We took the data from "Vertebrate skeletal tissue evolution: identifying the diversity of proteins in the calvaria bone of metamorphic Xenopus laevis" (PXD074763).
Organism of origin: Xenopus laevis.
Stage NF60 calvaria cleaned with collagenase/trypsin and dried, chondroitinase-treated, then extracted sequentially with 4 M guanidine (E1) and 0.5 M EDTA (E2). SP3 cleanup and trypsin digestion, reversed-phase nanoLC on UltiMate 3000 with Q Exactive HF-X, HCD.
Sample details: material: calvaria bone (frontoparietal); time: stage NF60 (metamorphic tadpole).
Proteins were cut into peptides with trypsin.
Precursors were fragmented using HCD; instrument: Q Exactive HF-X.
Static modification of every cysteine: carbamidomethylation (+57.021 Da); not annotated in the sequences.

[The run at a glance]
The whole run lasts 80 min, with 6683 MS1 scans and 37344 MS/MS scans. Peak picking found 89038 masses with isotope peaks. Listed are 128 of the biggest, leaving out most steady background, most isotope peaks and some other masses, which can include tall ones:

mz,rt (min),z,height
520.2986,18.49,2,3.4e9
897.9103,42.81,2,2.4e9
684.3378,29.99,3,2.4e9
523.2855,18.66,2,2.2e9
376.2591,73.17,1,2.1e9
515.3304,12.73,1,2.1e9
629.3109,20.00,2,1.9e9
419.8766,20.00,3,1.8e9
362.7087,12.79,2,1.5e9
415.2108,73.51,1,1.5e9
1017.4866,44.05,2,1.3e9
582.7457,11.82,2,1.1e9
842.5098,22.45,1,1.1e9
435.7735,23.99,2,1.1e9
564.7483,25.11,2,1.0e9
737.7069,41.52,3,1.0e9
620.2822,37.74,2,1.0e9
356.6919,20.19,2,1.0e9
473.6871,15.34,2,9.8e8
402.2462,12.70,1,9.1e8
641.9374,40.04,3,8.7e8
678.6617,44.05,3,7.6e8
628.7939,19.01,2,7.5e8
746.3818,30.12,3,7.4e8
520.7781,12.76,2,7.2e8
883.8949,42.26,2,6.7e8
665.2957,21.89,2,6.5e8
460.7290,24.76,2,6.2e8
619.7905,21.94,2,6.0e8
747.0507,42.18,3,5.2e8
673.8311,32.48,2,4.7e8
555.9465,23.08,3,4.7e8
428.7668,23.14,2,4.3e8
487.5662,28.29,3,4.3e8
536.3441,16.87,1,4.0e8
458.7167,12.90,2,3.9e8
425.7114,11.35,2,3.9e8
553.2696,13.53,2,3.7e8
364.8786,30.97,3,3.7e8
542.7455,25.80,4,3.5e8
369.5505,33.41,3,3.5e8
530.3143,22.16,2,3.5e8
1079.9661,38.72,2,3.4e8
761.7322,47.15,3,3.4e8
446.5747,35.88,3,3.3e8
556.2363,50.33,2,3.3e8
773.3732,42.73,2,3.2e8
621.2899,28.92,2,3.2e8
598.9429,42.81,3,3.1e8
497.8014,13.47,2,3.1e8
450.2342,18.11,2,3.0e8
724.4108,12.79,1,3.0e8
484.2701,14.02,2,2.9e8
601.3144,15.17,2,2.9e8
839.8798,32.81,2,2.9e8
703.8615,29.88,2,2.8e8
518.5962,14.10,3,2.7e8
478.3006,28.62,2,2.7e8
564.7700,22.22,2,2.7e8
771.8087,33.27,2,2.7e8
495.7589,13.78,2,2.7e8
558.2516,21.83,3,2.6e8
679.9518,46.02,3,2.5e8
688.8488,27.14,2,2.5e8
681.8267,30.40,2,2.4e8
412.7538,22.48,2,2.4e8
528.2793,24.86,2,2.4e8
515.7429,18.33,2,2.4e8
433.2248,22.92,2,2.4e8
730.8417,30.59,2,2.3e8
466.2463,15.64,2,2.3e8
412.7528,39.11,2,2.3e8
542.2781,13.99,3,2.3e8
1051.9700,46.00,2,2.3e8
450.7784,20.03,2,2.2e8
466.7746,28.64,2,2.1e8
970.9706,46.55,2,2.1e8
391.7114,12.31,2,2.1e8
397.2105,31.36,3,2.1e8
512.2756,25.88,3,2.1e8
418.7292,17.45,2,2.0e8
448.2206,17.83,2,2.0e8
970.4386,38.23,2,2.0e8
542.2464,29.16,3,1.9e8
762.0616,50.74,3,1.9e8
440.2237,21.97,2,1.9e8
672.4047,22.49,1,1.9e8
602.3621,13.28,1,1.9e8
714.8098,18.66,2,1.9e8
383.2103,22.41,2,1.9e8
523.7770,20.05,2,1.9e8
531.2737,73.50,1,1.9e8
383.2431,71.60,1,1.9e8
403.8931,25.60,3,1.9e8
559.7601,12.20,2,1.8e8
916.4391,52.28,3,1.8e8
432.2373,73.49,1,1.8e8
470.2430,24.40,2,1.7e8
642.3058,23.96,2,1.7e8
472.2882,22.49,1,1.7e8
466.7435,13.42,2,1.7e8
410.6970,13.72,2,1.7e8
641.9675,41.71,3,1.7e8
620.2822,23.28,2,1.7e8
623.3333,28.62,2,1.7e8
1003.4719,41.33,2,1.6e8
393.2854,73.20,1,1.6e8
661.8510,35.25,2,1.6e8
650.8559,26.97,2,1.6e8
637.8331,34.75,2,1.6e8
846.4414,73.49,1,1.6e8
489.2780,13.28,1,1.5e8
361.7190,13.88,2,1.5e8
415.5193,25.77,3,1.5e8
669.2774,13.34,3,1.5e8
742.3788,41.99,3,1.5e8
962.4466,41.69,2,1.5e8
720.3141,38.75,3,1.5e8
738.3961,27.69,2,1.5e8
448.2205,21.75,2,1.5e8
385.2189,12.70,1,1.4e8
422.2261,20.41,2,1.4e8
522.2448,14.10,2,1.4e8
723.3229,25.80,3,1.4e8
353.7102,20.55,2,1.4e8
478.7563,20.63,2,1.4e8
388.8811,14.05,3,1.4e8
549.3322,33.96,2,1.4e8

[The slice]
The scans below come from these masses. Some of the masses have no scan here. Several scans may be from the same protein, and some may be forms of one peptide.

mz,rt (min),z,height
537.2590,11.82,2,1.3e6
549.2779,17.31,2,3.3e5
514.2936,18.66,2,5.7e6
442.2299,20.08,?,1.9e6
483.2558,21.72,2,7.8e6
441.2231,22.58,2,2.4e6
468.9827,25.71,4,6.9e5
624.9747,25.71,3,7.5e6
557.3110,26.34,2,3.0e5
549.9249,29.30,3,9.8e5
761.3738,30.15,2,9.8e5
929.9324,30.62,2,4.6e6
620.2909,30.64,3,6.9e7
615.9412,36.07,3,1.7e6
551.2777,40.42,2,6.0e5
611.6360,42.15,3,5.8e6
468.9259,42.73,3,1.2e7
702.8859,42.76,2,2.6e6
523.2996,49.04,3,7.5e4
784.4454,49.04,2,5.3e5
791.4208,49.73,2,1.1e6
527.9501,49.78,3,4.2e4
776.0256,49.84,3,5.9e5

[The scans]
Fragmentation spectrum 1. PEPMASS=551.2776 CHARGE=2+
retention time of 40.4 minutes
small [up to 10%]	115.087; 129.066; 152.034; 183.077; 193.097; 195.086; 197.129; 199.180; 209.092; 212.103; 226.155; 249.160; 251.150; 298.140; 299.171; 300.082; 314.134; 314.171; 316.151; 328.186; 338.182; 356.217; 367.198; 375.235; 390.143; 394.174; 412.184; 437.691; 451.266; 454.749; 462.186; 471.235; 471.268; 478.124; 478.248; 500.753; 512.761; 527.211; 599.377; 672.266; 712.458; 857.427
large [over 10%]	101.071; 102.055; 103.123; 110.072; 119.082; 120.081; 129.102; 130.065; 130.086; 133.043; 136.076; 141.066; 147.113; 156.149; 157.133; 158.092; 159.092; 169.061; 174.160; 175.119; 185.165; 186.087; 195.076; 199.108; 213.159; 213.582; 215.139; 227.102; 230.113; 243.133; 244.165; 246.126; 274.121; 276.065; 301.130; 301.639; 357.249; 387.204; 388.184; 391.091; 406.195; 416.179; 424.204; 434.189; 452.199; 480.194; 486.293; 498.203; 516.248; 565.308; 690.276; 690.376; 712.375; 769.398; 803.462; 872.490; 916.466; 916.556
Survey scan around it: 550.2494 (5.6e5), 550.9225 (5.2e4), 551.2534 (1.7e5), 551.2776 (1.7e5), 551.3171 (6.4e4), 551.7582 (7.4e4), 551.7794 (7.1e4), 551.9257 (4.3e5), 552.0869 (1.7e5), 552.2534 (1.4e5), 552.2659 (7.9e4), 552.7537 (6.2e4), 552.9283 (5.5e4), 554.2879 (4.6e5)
Top hit: ANFGFNLYR [99%]
From: Serpin domain-containing protein (XELAEV_18007679mg, A0A974I4Y9)
Assignments: 120.081: Imm-F | 136.076: Imm-Y | 158.092: a2 | 169.061: b2-NH3 | 175.119: y1 | 186.087: b2 | 338.182: y2 | 451.266: y3 | 565.308: y4 | 712.375: y5 | 769.398: y6 | 916.466: y7

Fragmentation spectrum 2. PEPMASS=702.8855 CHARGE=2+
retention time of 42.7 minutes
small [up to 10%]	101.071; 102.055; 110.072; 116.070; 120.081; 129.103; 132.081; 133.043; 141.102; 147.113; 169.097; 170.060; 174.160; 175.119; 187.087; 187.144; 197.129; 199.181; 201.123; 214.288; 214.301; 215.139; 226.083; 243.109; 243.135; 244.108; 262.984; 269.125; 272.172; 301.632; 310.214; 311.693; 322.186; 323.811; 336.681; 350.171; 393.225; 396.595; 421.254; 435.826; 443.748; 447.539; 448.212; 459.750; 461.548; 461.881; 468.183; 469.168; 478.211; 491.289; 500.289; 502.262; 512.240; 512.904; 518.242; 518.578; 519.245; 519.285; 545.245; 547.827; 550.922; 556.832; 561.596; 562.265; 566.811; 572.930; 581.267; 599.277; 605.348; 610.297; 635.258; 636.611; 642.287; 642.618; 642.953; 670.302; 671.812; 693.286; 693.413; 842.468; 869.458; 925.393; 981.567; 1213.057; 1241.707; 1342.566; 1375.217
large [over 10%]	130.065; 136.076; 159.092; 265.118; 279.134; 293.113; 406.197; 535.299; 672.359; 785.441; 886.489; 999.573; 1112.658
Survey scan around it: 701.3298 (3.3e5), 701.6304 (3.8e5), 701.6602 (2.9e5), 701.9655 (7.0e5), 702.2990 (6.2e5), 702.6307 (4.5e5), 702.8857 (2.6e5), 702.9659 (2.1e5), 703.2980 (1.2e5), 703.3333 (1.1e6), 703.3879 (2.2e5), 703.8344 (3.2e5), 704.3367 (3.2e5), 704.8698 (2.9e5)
Top hit: YEILTLHNVFR [99%]
From: Serpin domain-containing protein (XELAEV_18007679mg, A0A974I4Y9)
Assignments: 102.055: Imm-E | 110.072: Imm-H | 120.081: Imm-F | 136.076: Imm-Y | 175.119: y1 | 187.144: int(LT-CO) | 197.129: int(LT-H2O) | 215.139: int(LT) | 243.135: int(EI) | 265.118: a2 | 293.113: b2 | 322.186: y2 | 336.681: y5(2+) | 393.225: y6(2+) | 406.197: b3 | 421.254: y3 | 443.748: y7(2+) | 491.289: y8-H2O(2+) | 500.289: y8(2+) | 519.285: b4 | 535.299: y4 | 547.827: y9-H2O(2+) | 556.832: y9(2+) | 672.359: y5 | 785.441: y6 | 869.458: y7-NH3 | 886.489: y7 | 981.567: y8-H2O | 999.573: y8 | 1112.658: y9 | 1241.707: y10

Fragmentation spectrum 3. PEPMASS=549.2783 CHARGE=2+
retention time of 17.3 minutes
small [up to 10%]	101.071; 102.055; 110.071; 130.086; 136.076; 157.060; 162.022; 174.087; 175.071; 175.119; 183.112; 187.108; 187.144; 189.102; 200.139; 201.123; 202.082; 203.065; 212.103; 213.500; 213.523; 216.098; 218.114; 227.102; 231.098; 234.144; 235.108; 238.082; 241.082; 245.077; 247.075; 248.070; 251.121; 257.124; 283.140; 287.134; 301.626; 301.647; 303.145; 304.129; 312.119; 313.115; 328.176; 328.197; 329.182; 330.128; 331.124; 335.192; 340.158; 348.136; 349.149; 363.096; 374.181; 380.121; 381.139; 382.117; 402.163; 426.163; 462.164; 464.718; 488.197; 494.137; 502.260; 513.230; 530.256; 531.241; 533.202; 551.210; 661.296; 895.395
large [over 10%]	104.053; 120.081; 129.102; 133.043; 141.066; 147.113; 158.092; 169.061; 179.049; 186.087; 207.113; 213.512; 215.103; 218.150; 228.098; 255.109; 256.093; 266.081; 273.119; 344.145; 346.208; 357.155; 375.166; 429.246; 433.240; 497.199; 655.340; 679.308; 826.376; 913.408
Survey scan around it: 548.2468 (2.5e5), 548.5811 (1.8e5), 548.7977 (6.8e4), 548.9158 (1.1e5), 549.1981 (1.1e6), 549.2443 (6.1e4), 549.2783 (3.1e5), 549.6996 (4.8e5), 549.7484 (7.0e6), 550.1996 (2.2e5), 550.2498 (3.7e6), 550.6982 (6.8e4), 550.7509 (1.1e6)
Top hit: VDEVPEPNAK [80%]
From: Heparin binding growth factor L homeolog (hdgf.L, Q5XHJ9), if the peptide is right
Assignments: 102.055: Imm-E | 129.102: y1-H2O | 130.086: y1-NH3 | 147.113: y1 | 187.108: a2 | 200.139: y2-H2O | 201.123: y2-NH3 | 215.103: b2 | 218.150: y2 | 328.176: y6(2+) | 344.145: b3 | 429.246: y4 | 655.340: y6

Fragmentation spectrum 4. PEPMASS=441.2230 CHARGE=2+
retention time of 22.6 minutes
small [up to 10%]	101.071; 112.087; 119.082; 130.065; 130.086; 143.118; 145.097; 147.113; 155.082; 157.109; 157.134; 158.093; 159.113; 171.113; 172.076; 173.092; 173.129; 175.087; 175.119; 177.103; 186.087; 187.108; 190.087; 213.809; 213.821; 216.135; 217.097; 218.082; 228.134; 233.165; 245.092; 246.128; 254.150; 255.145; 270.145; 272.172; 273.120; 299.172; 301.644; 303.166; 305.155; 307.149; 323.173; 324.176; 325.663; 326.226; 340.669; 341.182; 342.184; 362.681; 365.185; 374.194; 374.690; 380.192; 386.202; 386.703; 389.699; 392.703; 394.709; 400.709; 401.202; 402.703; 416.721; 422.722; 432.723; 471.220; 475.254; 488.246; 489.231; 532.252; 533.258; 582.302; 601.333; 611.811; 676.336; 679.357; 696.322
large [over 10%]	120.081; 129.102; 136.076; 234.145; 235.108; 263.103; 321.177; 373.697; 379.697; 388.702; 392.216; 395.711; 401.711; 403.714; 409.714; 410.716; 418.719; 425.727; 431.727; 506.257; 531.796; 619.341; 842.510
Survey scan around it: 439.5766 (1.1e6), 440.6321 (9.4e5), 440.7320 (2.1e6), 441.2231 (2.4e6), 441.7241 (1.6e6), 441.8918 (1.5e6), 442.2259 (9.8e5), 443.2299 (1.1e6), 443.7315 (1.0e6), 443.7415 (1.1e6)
Top hit: DFLNASSK [98%]
From: Serpin domain-containing protein (XELAEV_18007679mg, A0A974I4Y9)
Assignments: 120.081: Imm-F | 129.102: y1-H2O | 130.086: y1-NH3 | 147.113: y1 | 216.135: y2-H2O | 234.145: y2 | 235.108: a2 | 245.092: b2-H2O | 263.103: b2 | 273.120: int(NAS) | 299.172: int(LNA) | 303.166: y3-H2O | 321.177: y3 | 386.202: int(LNAS) | 392.216: y4 | 488.246: y5-H2O | 489.231: y5-NH3 | 506.257: y5 | 601.333: y6-H2O | 619.341: y6

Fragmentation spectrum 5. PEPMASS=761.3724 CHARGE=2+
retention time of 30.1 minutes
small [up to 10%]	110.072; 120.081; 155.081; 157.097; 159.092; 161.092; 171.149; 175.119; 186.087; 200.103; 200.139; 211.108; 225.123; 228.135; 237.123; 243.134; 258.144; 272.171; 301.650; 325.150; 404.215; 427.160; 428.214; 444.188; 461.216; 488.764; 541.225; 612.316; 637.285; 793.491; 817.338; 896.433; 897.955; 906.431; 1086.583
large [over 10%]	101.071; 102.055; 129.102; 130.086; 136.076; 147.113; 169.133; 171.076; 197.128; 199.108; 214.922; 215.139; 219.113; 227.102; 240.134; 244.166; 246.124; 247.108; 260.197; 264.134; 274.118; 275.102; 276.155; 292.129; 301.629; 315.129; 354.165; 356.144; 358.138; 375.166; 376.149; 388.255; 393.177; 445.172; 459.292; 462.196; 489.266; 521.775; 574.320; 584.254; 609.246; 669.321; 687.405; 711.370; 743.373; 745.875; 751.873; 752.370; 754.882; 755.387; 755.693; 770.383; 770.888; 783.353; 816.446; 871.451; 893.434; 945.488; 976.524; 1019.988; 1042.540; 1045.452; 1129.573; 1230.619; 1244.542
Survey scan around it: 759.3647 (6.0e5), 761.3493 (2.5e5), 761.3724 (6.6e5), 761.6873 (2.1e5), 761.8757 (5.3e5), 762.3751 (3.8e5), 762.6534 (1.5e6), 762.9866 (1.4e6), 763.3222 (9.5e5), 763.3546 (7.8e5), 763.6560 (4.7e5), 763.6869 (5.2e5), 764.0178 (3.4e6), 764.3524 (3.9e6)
Top hit: QYTSPEEIDAQIK [99%]
From: MGC83384 protein (pdap1.L, Q68EZ8)
Assignments: 101.071: a1 | 102.055: Imm-E | 129.102: y1-H2O | 130.086: y1-NH3 | 136.076: Imm-Y | 147.113: y1 | 199.108: int(PE-CO) | 200.103: int(AQ) | 215.139: int(EI-CO) | 225.123: int(EI-H2O) | 227.102: int(PE) | 243.134: int(EI) | 260.197: y2 | 264.134: a2 | 274.118: b2-H2O | 275.102: b2-NH3 | 292.129: b2 | 315.129: int(DAQ) | 356.144: int(PEE) | 375.166: b3-H2O | 376.149: b3-NH3 | 388.255: y3 | 393.177: b3 | 428.214: int(IDAQ) | 459.292: y4 | 462.196: b4-H2O | 521.775: y9(2+) | 574.320: y5 | 584.254: int(PEEID) | 687.405: y6 | 752.370: parent-H2O(2+) | 816.446: y7 | 817.338: b7-H2O | 945.488: y8 | 1042.540: y9 | 1045.452: b9-H2O | 1129.573: y10 | 1230.619: y11 | 1244.542: b11-H2O

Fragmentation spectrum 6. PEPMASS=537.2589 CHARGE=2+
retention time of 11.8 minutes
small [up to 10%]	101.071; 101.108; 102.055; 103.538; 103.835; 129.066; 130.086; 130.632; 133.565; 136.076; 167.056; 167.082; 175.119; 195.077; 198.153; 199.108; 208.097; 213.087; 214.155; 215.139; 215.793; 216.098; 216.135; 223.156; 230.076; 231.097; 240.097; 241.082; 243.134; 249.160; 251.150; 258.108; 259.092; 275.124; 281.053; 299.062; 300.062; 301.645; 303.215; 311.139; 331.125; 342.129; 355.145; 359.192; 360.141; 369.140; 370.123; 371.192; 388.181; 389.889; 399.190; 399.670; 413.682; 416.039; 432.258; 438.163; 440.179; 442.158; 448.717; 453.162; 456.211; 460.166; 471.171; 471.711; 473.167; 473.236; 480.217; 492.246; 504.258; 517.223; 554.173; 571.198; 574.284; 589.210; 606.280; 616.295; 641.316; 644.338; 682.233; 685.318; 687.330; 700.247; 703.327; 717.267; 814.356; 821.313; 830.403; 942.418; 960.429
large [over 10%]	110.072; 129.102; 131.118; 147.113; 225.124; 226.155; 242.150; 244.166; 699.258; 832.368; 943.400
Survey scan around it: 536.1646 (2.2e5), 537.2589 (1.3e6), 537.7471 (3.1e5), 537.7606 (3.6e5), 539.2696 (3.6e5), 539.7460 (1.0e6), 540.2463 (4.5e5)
Top hit: IQEETNDPK [99%]
From: Transmembrane protein 119 (tmem119.S, A0A1L8HPY8)
Assignments: 101.071: Imm-Q | 101.108: Imm-K | 102.055: Imm-E | 129.102: y1-H2O | 130.086: y1-NH3 | 147.113: y1 | 213.087: int(DP) | 214.155: a2 | 216.098: int(TN) | 225.124: b2-NH3 | 226.155: y2-H2O | 230.076: int(ND) | 231.097: int(ET) | 240.097: int(QE-H2O) | 241.082: int(EE-H2O) | 242.150: b2 | 244.166: y2 | 258.108: int(QE) | 259.092: int(EE) | 331.125: int(TND) | 342.129: int(EET-H2O) | 359.192: y3 | 360.141: int(EET) | 371.192: b3 | 456.211: y4-NH3 | 460.166: int(ETND) | 471.711: y8-H2O(2+) | 473.236: y4 | 574.284: y5 | 685.318: y6-H2O | 703.327: y6 | 814.356: y7-H2O | 832.368: y7 | 942.418: y8-H2O | 943.400: y8-NH3 | 960.429: y8

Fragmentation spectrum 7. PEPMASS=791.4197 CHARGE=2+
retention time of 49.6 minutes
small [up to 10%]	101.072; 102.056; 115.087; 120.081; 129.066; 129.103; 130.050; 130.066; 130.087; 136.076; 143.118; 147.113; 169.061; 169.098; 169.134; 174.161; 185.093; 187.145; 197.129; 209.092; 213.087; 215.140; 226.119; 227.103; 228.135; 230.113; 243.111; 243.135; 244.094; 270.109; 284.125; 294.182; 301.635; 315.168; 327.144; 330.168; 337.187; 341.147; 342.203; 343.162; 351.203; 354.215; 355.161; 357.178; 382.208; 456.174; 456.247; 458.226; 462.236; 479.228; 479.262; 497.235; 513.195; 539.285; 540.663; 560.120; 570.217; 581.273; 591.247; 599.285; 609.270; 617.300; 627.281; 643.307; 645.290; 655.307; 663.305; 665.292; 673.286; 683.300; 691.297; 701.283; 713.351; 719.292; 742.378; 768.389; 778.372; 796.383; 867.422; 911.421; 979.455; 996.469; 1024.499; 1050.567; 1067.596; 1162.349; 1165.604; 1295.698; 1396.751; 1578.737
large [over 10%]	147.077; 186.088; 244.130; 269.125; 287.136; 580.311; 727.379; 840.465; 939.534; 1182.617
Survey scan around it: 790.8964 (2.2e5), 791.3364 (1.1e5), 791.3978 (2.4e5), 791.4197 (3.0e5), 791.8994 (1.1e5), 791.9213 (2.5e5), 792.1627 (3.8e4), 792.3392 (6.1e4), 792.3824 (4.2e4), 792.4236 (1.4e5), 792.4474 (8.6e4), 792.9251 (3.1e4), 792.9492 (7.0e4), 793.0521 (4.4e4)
Top hit: GQTLDQVLFTQGFK [99%]
From: a variant or close relative of Serpin domain-containing protein (XELAEV_18007679mg, A0A974I4Y9)
Assignments: 101.072: Imm-Q | 120.081: Imm-F | 129.103: y1-H2O | 130.087: y1-NH3 | 147.113: y1 | 169.061: b2-NH3 | 186.088: b2 | 269.125: b3-H2O | 270.109: b3-NH3 | 287.136: b3 | 294.182: y2 | 330.168: int(TLD) | 343.162: int(DQV) | 351.203: y3 | 357.178: int(LDQ) | 382.208: b4-H2O | 456.247: int(LDQV) | 458.226: int(QTLD) | 462.236: y4-NH3 | 479.262: y4 | 497.235: b5-H2O | 580.311: y5 | 643.307: b6 | 727.379: y6 | 742.378: b7 | 840.465: y7 | 939.534: y8 | 1050.567: y9-NH3 | 1067.596: y9 | 1182.617: y10 | 1295.698: y11 | 1396.751: y12

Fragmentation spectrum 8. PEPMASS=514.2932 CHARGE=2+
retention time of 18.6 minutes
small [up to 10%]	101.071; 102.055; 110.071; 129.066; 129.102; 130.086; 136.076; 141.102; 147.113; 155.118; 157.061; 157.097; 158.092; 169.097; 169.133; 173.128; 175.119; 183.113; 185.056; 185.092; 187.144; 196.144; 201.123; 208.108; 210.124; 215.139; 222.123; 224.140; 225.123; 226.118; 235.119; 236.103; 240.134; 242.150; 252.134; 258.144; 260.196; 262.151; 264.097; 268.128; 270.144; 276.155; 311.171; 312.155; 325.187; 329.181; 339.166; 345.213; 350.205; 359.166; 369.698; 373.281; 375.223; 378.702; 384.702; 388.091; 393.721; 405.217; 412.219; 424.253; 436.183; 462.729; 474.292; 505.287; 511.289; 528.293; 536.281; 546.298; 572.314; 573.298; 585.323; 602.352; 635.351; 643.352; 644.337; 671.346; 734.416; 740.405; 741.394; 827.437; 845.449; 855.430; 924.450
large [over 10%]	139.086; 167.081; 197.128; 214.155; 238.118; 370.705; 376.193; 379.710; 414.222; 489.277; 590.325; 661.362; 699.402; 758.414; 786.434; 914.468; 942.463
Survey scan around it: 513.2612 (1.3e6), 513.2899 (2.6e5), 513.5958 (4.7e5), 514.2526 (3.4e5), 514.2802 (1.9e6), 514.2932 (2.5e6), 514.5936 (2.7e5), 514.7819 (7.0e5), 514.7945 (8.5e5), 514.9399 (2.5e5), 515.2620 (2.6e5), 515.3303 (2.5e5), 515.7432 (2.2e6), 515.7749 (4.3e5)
Top hit: QISPQVVEK [99%]
From: a variant or close relative of Serpin domain-containing protein (XELAEV_18007679mg, A0A974I4Y9)
Assignments: 101.071: a1 | 102.055: Imm-E | 129.102: y1-H2O | 130.086: y1-NH3 | 147.113: y1 | 214.155: a2 | 224.140: b2-H2O | 225.123: b2-NH3 | 242.150: b2 | 258.144: y2-H2O | 276.155: y2 | 311.171: b3-H2O | 312.155: b3-NH3 | 329.181: b3 | 350.205: y6(2+) | 375.223: y3 | 393.721: y7(2+) | 474.292: y4 | 505.287: parent-H2O(2+) | 536.281: b5-H2O | 585.323: y5-NH3 | 602.352: y5 | 635.351: b6-H2O | 699.402: y6 | 734.416: b7-H2O | 786.434: y7

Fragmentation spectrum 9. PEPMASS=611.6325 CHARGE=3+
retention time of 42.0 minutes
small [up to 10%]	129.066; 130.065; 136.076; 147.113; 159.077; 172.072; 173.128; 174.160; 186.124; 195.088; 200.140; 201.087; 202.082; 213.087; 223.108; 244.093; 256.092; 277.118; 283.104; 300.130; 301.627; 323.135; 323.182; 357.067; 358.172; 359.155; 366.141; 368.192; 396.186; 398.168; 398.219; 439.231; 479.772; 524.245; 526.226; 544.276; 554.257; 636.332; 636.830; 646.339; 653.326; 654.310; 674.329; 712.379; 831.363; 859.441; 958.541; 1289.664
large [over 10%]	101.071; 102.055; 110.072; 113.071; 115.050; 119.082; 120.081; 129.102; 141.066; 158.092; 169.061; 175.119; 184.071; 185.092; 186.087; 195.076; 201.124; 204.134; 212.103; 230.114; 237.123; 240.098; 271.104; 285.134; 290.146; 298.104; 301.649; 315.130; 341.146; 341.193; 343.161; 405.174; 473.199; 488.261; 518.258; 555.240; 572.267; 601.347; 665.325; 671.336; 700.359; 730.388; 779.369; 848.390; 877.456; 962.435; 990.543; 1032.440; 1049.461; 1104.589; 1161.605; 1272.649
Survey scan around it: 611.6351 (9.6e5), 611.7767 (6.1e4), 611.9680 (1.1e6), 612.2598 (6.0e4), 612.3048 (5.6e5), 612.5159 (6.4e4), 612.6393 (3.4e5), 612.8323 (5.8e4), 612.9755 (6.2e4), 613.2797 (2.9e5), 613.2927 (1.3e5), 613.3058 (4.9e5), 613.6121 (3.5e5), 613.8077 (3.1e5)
Top hit: NAETQQGNIFELFHGK [90%]
From: a variant or close relative of Serpin domain-containing protein (XELAEV_18007679mg, A0A974I4Y9)
Assignments: 101.071: Imm-Q | 102.055: Imm-E | 110.072: Imm-H | 120.081: Imm-F | 129.102: y1-H2O | 147.113: y1 | 158.092: a2 | 169.061: b2-NH3 | 172.072: int(GN) | 186.087: b2 | 186.124: y2-H2O | 195.088: int(HG) | 201.087: int(AE) | 204.134: y2 | 212.103: int(TQ-H2O) | 230.114: int(TQ) | 277.118: int(FE) | 285.134: int(FH) | 298.104: b3-NH3 | 300.130: int(QGN) | 315.130: b3 | 323.182: y3-H2O | 341.146: int(ETQ-H2O) | 341.193: y3 | 358.172: int(TQQ) | 359.155: int(ETQ) | 398.168: b4-H2O | 398.219: int(LFH) | 439.231: y7(2+) | 488.261: y4 | 526.226: b5-H2O | 601.347: y5 | 636.332: y11-H2O(2+) | 636.830: y11-H2O(2+) iso1 | 700.359: y12-H2O(2+) | 712.379: y6-H2O | 730.388: y6 | 859.441: y7-H2O | 877.456: y7 | 990.543: y8 | 1104.589: y9 | 1161.605: y10 | 1272.649: y11-NH3 | 1289.664: y11

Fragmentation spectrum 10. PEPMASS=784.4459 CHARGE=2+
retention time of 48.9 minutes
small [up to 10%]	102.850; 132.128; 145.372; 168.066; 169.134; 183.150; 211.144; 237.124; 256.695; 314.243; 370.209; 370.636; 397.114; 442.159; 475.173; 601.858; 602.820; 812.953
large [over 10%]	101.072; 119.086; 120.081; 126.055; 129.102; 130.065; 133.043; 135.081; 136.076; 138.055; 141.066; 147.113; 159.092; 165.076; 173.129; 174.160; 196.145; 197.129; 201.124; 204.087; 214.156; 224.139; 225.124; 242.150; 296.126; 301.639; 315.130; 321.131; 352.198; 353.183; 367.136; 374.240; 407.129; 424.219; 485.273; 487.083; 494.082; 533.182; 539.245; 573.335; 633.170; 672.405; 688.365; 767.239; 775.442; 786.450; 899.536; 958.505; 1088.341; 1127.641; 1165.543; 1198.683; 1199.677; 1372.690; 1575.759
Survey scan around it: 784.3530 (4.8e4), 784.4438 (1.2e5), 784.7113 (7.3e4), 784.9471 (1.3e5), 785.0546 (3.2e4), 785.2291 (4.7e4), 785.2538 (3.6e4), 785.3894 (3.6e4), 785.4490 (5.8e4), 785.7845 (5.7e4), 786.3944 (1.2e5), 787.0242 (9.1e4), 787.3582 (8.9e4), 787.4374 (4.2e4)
Top hit: QLQADILNVAQNLK [99%]
From: Transmembrane protein 119 (tmem119.S, A0A1L8HPY8)
Assignments: 101.072: a1 | 129.102: y1-H2O | 147.113: y1 | 214.156: a2 | 224.139: b2-H2O | 225.124: b2-NH3 | 242.150: b2 | 315.130: int(QAD) | 352.198: b3-H2O | 353.183: b3-NH3 | 370.209: b3 | 374.240: y3 | 424.219: b4-NH3 | 485.273: y4-NH3 | 539.245: b5-NH3 | 573.335: y5 | 672.405: y6 | 775.442: parent-H2O(2+) | 786.450: y7 | 899.536: y8 | 1127.641: y10 | 1198.683: y11 | 1199.677: y11 iso1

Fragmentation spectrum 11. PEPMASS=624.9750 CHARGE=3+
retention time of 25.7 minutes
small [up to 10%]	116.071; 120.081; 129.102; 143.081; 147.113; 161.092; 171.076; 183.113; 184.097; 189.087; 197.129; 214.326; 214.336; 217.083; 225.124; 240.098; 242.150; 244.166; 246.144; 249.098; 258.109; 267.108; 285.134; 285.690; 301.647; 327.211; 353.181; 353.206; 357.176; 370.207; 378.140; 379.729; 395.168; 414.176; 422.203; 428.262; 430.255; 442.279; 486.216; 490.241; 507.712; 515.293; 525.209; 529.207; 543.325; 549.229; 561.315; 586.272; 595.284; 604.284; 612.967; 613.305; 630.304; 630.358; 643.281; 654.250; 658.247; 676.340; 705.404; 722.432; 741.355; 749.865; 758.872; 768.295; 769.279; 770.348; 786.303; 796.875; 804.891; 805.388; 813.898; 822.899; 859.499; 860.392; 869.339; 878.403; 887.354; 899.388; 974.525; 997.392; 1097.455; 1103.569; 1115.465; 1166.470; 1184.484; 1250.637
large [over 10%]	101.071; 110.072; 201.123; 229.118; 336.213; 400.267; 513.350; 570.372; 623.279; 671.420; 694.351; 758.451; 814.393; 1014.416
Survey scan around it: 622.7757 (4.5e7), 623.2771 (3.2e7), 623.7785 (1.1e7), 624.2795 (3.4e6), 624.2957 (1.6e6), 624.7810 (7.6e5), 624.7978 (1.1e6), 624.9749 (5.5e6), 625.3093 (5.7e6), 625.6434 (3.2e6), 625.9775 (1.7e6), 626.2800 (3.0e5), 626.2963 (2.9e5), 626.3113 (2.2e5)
Top hit: DLQEHFEDTSTGIRPK [99%]
From: a variant or close relative of Serpin domain-containing protein (XELAEV_18007679mg, A0A974I4Y9)
Assignments: 101.071: Imm-Q | 110.072: Imm-H | 120.081: Imm-F | 129.102: y1-H2O | 147.113: y1 | 161.092: int(TS-CO) | 171.076: int(TS-H2O) | 189.087: int(TS) | 201.123: a2 | 217.083: int(DT) | 229.118: b2 | 240.098: int(QE-H2O) | 242.150: int(LQ) | 244.166: y2 | 249.098: int(EH-H2O) | 258.109: int(QE) | 267.108: int(EH) | 285.134: int(HF) | 285.690: y5(2+) | 327.211: y6-H2O(2+) | 336.213: y6(2+) | 357.176: b3 | 379.729: y7(2+) | 395.168: int(QEH) | 400.267: y3 | 414.176: int(EHF) | 428.262: int(TGIR) | 430.255: y8(2+) | 486.216: b4 | 507.712: b8(2+) | 513.350: y4 | 529.207: int(HFED) | 549.229: b9-H2O(2+) | 570.372: y5 | 595.284: a5 | 623.279: b5 | 671.420: y6 | 694.351: y12(2+) | 749.865: y13-H2O(2+) | 758.451: y7 | 758.872: y13(2+) | 770.348: b6 | 813.898: y14-H2O(2+) | 814.393: y14-NH3(2+) | 822.899: y14(2+) | 859.499: y8 | 899.388: b7 | 974.525: y9 | 997.392: b8-NH3 | 1014.416: b8 | 1097.455: b9-H2O | 1103.569: y10 | 1115.465: b9 | 1184.484: b10-H2O | 1250.637: y11

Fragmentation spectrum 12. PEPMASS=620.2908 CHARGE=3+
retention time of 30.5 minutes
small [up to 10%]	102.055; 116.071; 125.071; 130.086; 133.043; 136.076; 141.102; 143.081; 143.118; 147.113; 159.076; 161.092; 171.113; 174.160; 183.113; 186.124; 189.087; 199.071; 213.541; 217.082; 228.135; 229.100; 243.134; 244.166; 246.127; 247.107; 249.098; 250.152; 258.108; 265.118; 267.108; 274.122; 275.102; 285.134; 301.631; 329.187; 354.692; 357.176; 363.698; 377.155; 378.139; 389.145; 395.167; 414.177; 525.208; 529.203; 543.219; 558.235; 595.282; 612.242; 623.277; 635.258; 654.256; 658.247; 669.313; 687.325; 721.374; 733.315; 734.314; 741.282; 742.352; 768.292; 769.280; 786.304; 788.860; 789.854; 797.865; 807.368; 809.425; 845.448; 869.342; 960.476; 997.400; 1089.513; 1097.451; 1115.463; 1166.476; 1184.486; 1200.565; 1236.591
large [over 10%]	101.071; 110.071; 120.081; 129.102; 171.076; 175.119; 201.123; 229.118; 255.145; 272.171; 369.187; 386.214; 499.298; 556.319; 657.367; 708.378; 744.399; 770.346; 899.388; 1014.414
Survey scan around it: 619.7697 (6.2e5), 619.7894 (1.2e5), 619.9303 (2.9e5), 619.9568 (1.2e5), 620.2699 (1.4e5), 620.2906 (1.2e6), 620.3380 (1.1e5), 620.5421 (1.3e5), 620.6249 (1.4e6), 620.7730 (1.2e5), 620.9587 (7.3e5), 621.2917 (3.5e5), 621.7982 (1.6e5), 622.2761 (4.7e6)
Top hit: DLQEHFEDTSTGINPR [99%]
From: Serpin domain-containing protein (XELAEV_18007679mg, A0A974I4Y9)
Assignments: 101.071: Imm-Q | 102.055: Imm-E | 110.071: Imm-H | 120.081: Imm-F | 143.118: int(GI-CO) | 159.076: int(TG) | 161.092: int(TS-CO) | 171.076: int(TS-H2O) | 171.113: int(GI) | 175.119: y1 | 189.087: int(TS) | 199.071: int(DT-H2O) | 201.123: a2 | 217.082: int(DT) | 228.135: int(IN) | 229.118: b2 | 249.098: int(EH-H2O) | 250.152: y4(2+) | 255.145: y2-NH3 | 258.108: int(QE) | 267.108: int(EH) | 272.171: y2 | 285.134: int(HF) | 329.187: y6(2+) | 357.176: b3 | 363.698: y7-H2O(2+) | 369.187: y3-NH3 | 377.155: int(QEH-H2O) | 386.214: y3 | 395.167: int(QEH) | 414.177: int(EHF) | 499.298: y4 | 529.203: int(HFED) | 543.219: int(EHFE) | 556.319: y5 | 558.235: b9(2+) | 595.282: a5 | 623.277: b5 | 657.367: y6 | 687.325: y12(2+) | 742.352: a6 | 744.399: y7 | 770.346: b6 | 807.368: y14-NH3(2+) | 845.448: y8 | 899.388: b7 | 960.476: y9 | 1014.414: b8 | 1089.513: y10 | 1097.451: b9-H2O | 1115.463: b9 | 1184.486: b10-H2O | 1236.591: y11

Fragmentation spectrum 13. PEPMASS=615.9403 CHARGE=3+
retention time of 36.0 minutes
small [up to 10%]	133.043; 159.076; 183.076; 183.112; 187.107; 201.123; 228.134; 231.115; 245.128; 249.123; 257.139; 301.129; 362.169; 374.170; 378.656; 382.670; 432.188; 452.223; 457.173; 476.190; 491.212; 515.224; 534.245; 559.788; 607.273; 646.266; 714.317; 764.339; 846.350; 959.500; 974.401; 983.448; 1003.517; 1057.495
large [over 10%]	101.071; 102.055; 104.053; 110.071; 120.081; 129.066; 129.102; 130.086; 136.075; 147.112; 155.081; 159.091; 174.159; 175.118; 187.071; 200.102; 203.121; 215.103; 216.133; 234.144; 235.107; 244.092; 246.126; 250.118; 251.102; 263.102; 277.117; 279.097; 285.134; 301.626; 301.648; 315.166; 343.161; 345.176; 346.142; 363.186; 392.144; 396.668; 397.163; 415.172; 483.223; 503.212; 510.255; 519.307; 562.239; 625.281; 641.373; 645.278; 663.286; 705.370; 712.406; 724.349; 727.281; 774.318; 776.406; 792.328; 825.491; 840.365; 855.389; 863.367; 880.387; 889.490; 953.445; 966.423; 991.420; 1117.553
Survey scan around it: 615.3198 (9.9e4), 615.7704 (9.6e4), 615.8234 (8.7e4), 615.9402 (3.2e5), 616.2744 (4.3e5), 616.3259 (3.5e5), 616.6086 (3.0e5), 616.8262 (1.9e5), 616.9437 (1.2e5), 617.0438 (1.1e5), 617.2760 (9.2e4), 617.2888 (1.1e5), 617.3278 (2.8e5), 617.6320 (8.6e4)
Top hit: NYHFTEAQMVDFESK [99%]
From: a variant or close relative of Serpin domain-containing protein (XELAEV_18007679mg, A0A974I4Y9)
Assignments: 101.071: Imm-Q | 102.055: Imm-E | 104.053: Imm-M | 110.071: Imm-H | 120.081: Imm-F | 129.102: y1-H2O | 130.086: y1-NH3 | 136.075: Imm-Y | 147.112: y1 | 187.107: int(VD-CO) | 200.102: int(AQ) | 203.121: int(MV-CO) | 215.103: int(VD) | 216.133: y2-H2O | 231.115: int(MV) | 234.144: y2 | 235.107: int(DF-CO) | 249.123: int(FT) | 250.118: a2 | 257.139: int(HF-CO) | 263.102: int(DF) | 277.117: int(FE) | 285.134: int(HF) | 301.129: int(YH) | 345.176: y3-H2O | 346.142: int(MVD) | 362.169: int(VDF) | 363.186: y3 | 392.144: int(DFE) | 396.668: b6(2+) | 397.163: b3-H2O | 415.172: b3 | 432.188: b7(2+) | 483.223: y8-H2O(2+) | 491.212: int(VDFE) | 510.255: y4 | 515.224: int(HFTE) | 534.245: a4 | 562.239: b4 | 607.273: y5-H2O | 625.281: y5 | 645.278: b5-H2O | 646.266: b5-NH3 | 663.286: b5 | 724.349: y6 | 764.339: a6 | 774.318: b6-H2O | 792.328: b6 | 855.389: y7 | 863.367: b7 | 966.423: y8-NH3 | 974.401: b8-NH3 | 983.448: y8 | 991.420: b8

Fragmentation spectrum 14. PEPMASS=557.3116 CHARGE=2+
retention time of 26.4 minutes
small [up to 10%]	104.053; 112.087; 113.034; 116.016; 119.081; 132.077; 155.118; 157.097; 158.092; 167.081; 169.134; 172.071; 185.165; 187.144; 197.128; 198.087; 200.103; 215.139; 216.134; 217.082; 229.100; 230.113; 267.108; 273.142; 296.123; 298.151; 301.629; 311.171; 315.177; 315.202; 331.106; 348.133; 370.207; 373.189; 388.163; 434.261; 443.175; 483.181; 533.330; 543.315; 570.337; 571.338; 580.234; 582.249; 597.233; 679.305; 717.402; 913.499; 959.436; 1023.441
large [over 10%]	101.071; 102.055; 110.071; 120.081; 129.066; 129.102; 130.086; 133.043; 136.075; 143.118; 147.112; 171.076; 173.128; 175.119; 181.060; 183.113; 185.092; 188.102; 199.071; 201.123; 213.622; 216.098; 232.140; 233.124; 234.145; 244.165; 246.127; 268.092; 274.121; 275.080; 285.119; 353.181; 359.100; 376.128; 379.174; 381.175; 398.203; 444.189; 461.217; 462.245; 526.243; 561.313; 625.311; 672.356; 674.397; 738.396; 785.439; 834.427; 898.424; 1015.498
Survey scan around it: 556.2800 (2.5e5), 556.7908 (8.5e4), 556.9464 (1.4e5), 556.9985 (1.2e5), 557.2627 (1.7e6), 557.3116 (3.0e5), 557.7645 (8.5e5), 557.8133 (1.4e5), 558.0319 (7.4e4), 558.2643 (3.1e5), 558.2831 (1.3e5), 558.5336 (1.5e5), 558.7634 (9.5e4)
Top hit: VTQLELDAPK [90%]
From: MGC83384 protein (pdap1.L, Q68EZ8)
Assignments: 101.071: Imm-Q | 102.055: Imm-E | 129.102: y1-H2O | 130.086: y1-NH3 | 147.112: y1 | 173.128: a2 | 183.113: b2-H2O | 201.123: b2 | 244.165: y2 | 311.171: b3-H2O | 315.202: y3 | 543.315: y5 | 672.356: y6 | 785.439: y7 | 913.499: y8
Probably co-isolated: TNCLVFM[Oxidation]GR (2+, m/z 557.26): 175.119: y1 | 216.098: b2 | 232.140: y2 | 376.128: b3 | 379.174: y3 | 526.243: y4 | 625.311: y5 | 738.396: y6 | 898.424: y7

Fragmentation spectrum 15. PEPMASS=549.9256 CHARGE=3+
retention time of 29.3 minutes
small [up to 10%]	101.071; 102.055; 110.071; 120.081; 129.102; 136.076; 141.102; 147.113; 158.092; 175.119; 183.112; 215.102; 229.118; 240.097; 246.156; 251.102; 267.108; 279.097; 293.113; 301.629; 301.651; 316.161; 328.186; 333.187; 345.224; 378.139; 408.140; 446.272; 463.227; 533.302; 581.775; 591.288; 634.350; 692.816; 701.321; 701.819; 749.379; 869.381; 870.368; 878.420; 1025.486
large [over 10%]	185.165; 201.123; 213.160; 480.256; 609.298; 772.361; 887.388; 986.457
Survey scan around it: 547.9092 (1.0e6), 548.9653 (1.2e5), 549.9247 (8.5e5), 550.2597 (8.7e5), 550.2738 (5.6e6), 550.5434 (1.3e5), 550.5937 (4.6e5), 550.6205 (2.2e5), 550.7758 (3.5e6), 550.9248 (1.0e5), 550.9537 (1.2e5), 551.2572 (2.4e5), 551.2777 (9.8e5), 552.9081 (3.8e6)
Relative to scan 11, this peptide measures about 225.15 Da lighter. Shared peaks include scan 11's b2. Shifted by that mass: that scan's y3 to 175.119 (y1 here), y5 to 345.224 (y3 here), y6 to 446.272 (y4 here), y7 to 533.302 (y5 here), y8 to 634.350 (y6 here).
Top hit: DLQEHFEDTSTGIR [99%]
From: a variant or close relative of Serpin domain-containing protein (XELAEV_18007679mg, A0A974I4Y9)
Assignments: 101.071: Imm-Q | 102.055: Imm-E | 110.071: Imm-H | 120.081: Imm-F | 158.092: y1-NH3 | 175.119: y1 | 201.123: a2 | 229.118: b2 | 345.224: y3 | 446.272: y4 | 533.302: y5 | 581.775: y10(2+) | 634.350: y6 | 701.321: y12-H2O(2+) | 701.819: y12-NH3(2+) | 749.379: y7 | 878.420: y8 | 1025.486: y9

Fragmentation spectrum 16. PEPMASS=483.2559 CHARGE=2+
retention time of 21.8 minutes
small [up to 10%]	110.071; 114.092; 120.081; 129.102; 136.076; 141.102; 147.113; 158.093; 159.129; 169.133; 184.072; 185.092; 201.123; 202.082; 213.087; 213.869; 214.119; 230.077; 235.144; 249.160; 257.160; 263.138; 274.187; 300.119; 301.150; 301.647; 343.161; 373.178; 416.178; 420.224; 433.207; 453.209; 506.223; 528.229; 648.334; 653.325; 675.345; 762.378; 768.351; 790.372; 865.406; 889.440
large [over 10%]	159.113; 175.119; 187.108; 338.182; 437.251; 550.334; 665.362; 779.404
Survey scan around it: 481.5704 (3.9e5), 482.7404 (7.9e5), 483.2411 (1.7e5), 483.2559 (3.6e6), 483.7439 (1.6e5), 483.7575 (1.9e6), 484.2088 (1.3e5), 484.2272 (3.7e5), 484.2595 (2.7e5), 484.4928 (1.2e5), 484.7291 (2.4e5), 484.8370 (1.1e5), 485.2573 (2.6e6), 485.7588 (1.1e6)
Top hit: SVNDIYVR [99%]
From: a variant or close relative of Serpin domain-containing protein (XELAEV_18007679mg, A0A974I4Y9)
Assignments: 136.076: Imm-Y | 158.093: y1-NH3 | 159.113: a2 | 175.119: y1 | 187.108: b2 | 202.082: int(ND-CO) | 214.119: int(VN) | 230.077: int(ND) | 235.144: int(YV-CO) | 257.160: y2-NH3 | 263.138: int(YV) | 274.187: y2 | 301.150: b3 | 343.161: int(NDI) | 416.178: b4 | 420.224: y3-NH3 | 437.251: y3 | 506.223: int(NDIY) | 550.334: y4 | 648.334: y5-NH3 | 665.362: y5 | 762.378: y6-NH3 | 779.404: y6
Probably co-isolated: VPDSIDYR (2+, m/z 482.74): 338.182: y2 | 453.209: y3 | 653.325: y5 | 768.351: y6 | 865.406: y7

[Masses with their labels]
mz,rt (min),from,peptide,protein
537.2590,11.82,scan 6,IQEETNDPK,tmem119.S
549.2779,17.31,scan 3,VDEVPEPNAK (uncertain),"hdgf.L, if the peptide is right"
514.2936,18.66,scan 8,QISPQVVEK,a variant or close relative of Serpin domain-containing protein (A0A974I4Y9)
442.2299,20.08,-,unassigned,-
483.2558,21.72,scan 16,SVNDIYVR,a variant or close relative of Serpin domain-containing protein (A0A974I4Y9)
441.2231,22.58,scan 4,DFLNASSK,Serpin domain-containing protein (A0A974I4Y9)
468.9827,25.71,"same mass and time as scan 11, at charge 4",DLQEHFEDTSTGIRPK,a variant or close relative of Serpin domain-containing protein (A0A974I4Y9)
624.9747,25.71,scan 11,DLQEHFEDTSTGIRPK,a variant or close relative of Serpin domain-containing protein (A0A974I4Y9)
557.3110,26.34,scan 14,VTQLELDAPK,pdap1.L
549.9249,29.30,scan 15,DLQEHFEDTSTGIR,a variant or close relative of Serpin domain-containing protein (A0A974I4Y9)
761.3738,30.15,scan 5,QYTSPEEIDAQIK,pdap1.L
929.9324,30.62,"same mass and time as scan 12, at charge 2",DLQEHFEDTSTGINPR,Serpin domain-containing protein (A0A974I4Y9)
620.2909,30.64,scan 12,DLQEHFEDTSTGINPR,Serpin domain-containing protein (A0A974I4Y9)
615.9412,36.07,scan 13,NYHFTEAQMVDFESK,a variant or close relative of Serpin domain-containing protein (A0A974I4Y9)
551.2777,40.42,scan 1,ANFGFNLYR,Serpin domain-containing protein (A0A974I4Y9)
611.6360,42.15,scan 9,NAETQQGNIFELFHGK,a variant or close relative of Serpin domain-containing protein (A0A974I4Y9)
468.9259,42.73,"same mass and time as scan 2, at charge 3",YEILTLHNVFR,Serpin domain-containing protein (A0A974I4Y9)
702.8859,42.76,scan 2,YEILTLHNVFR,Serpin domain-containing protein (A0A974I4Y9)
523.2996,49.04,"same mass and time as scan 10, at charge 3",QLQADILNVAQNLK,tmem119.S
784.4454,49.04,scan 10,QLQADILNVAQNLK,tmem119.S
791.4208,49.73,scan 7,GQTLDQVLFTQGFK,a variant or close relative of Serpin domain-containing protein (A0A974I4Y9)
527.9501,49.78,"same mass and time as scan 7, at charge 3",GQTLDQVLFTQGFK,a variant or close relative of Serpin domain-containing protein (A0A974I4Y9)
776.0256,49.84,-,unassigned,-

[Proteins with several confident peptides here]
- Scans 1, 2, 4, 7, 8, 9, 11, 12, 13, 15 and 16: 11 peptides of Serpin domain-containing protein (XELAEV_18007679mg, A0A974I4Y9) or of its close relatives.
- Scans 5 and 14: 2 peptides of MGC83384 protein (pdap1.L, Q68EZ8). These scans cover residues 16-28 and 92-101 of its 172 residues.
- Scans 6 and 10: 2 peptides of Transmembrane protein 119 (tmem119.S, A0A1L8HPY8). These scans cover residues 159-172 and 186-194 of its 292 residues.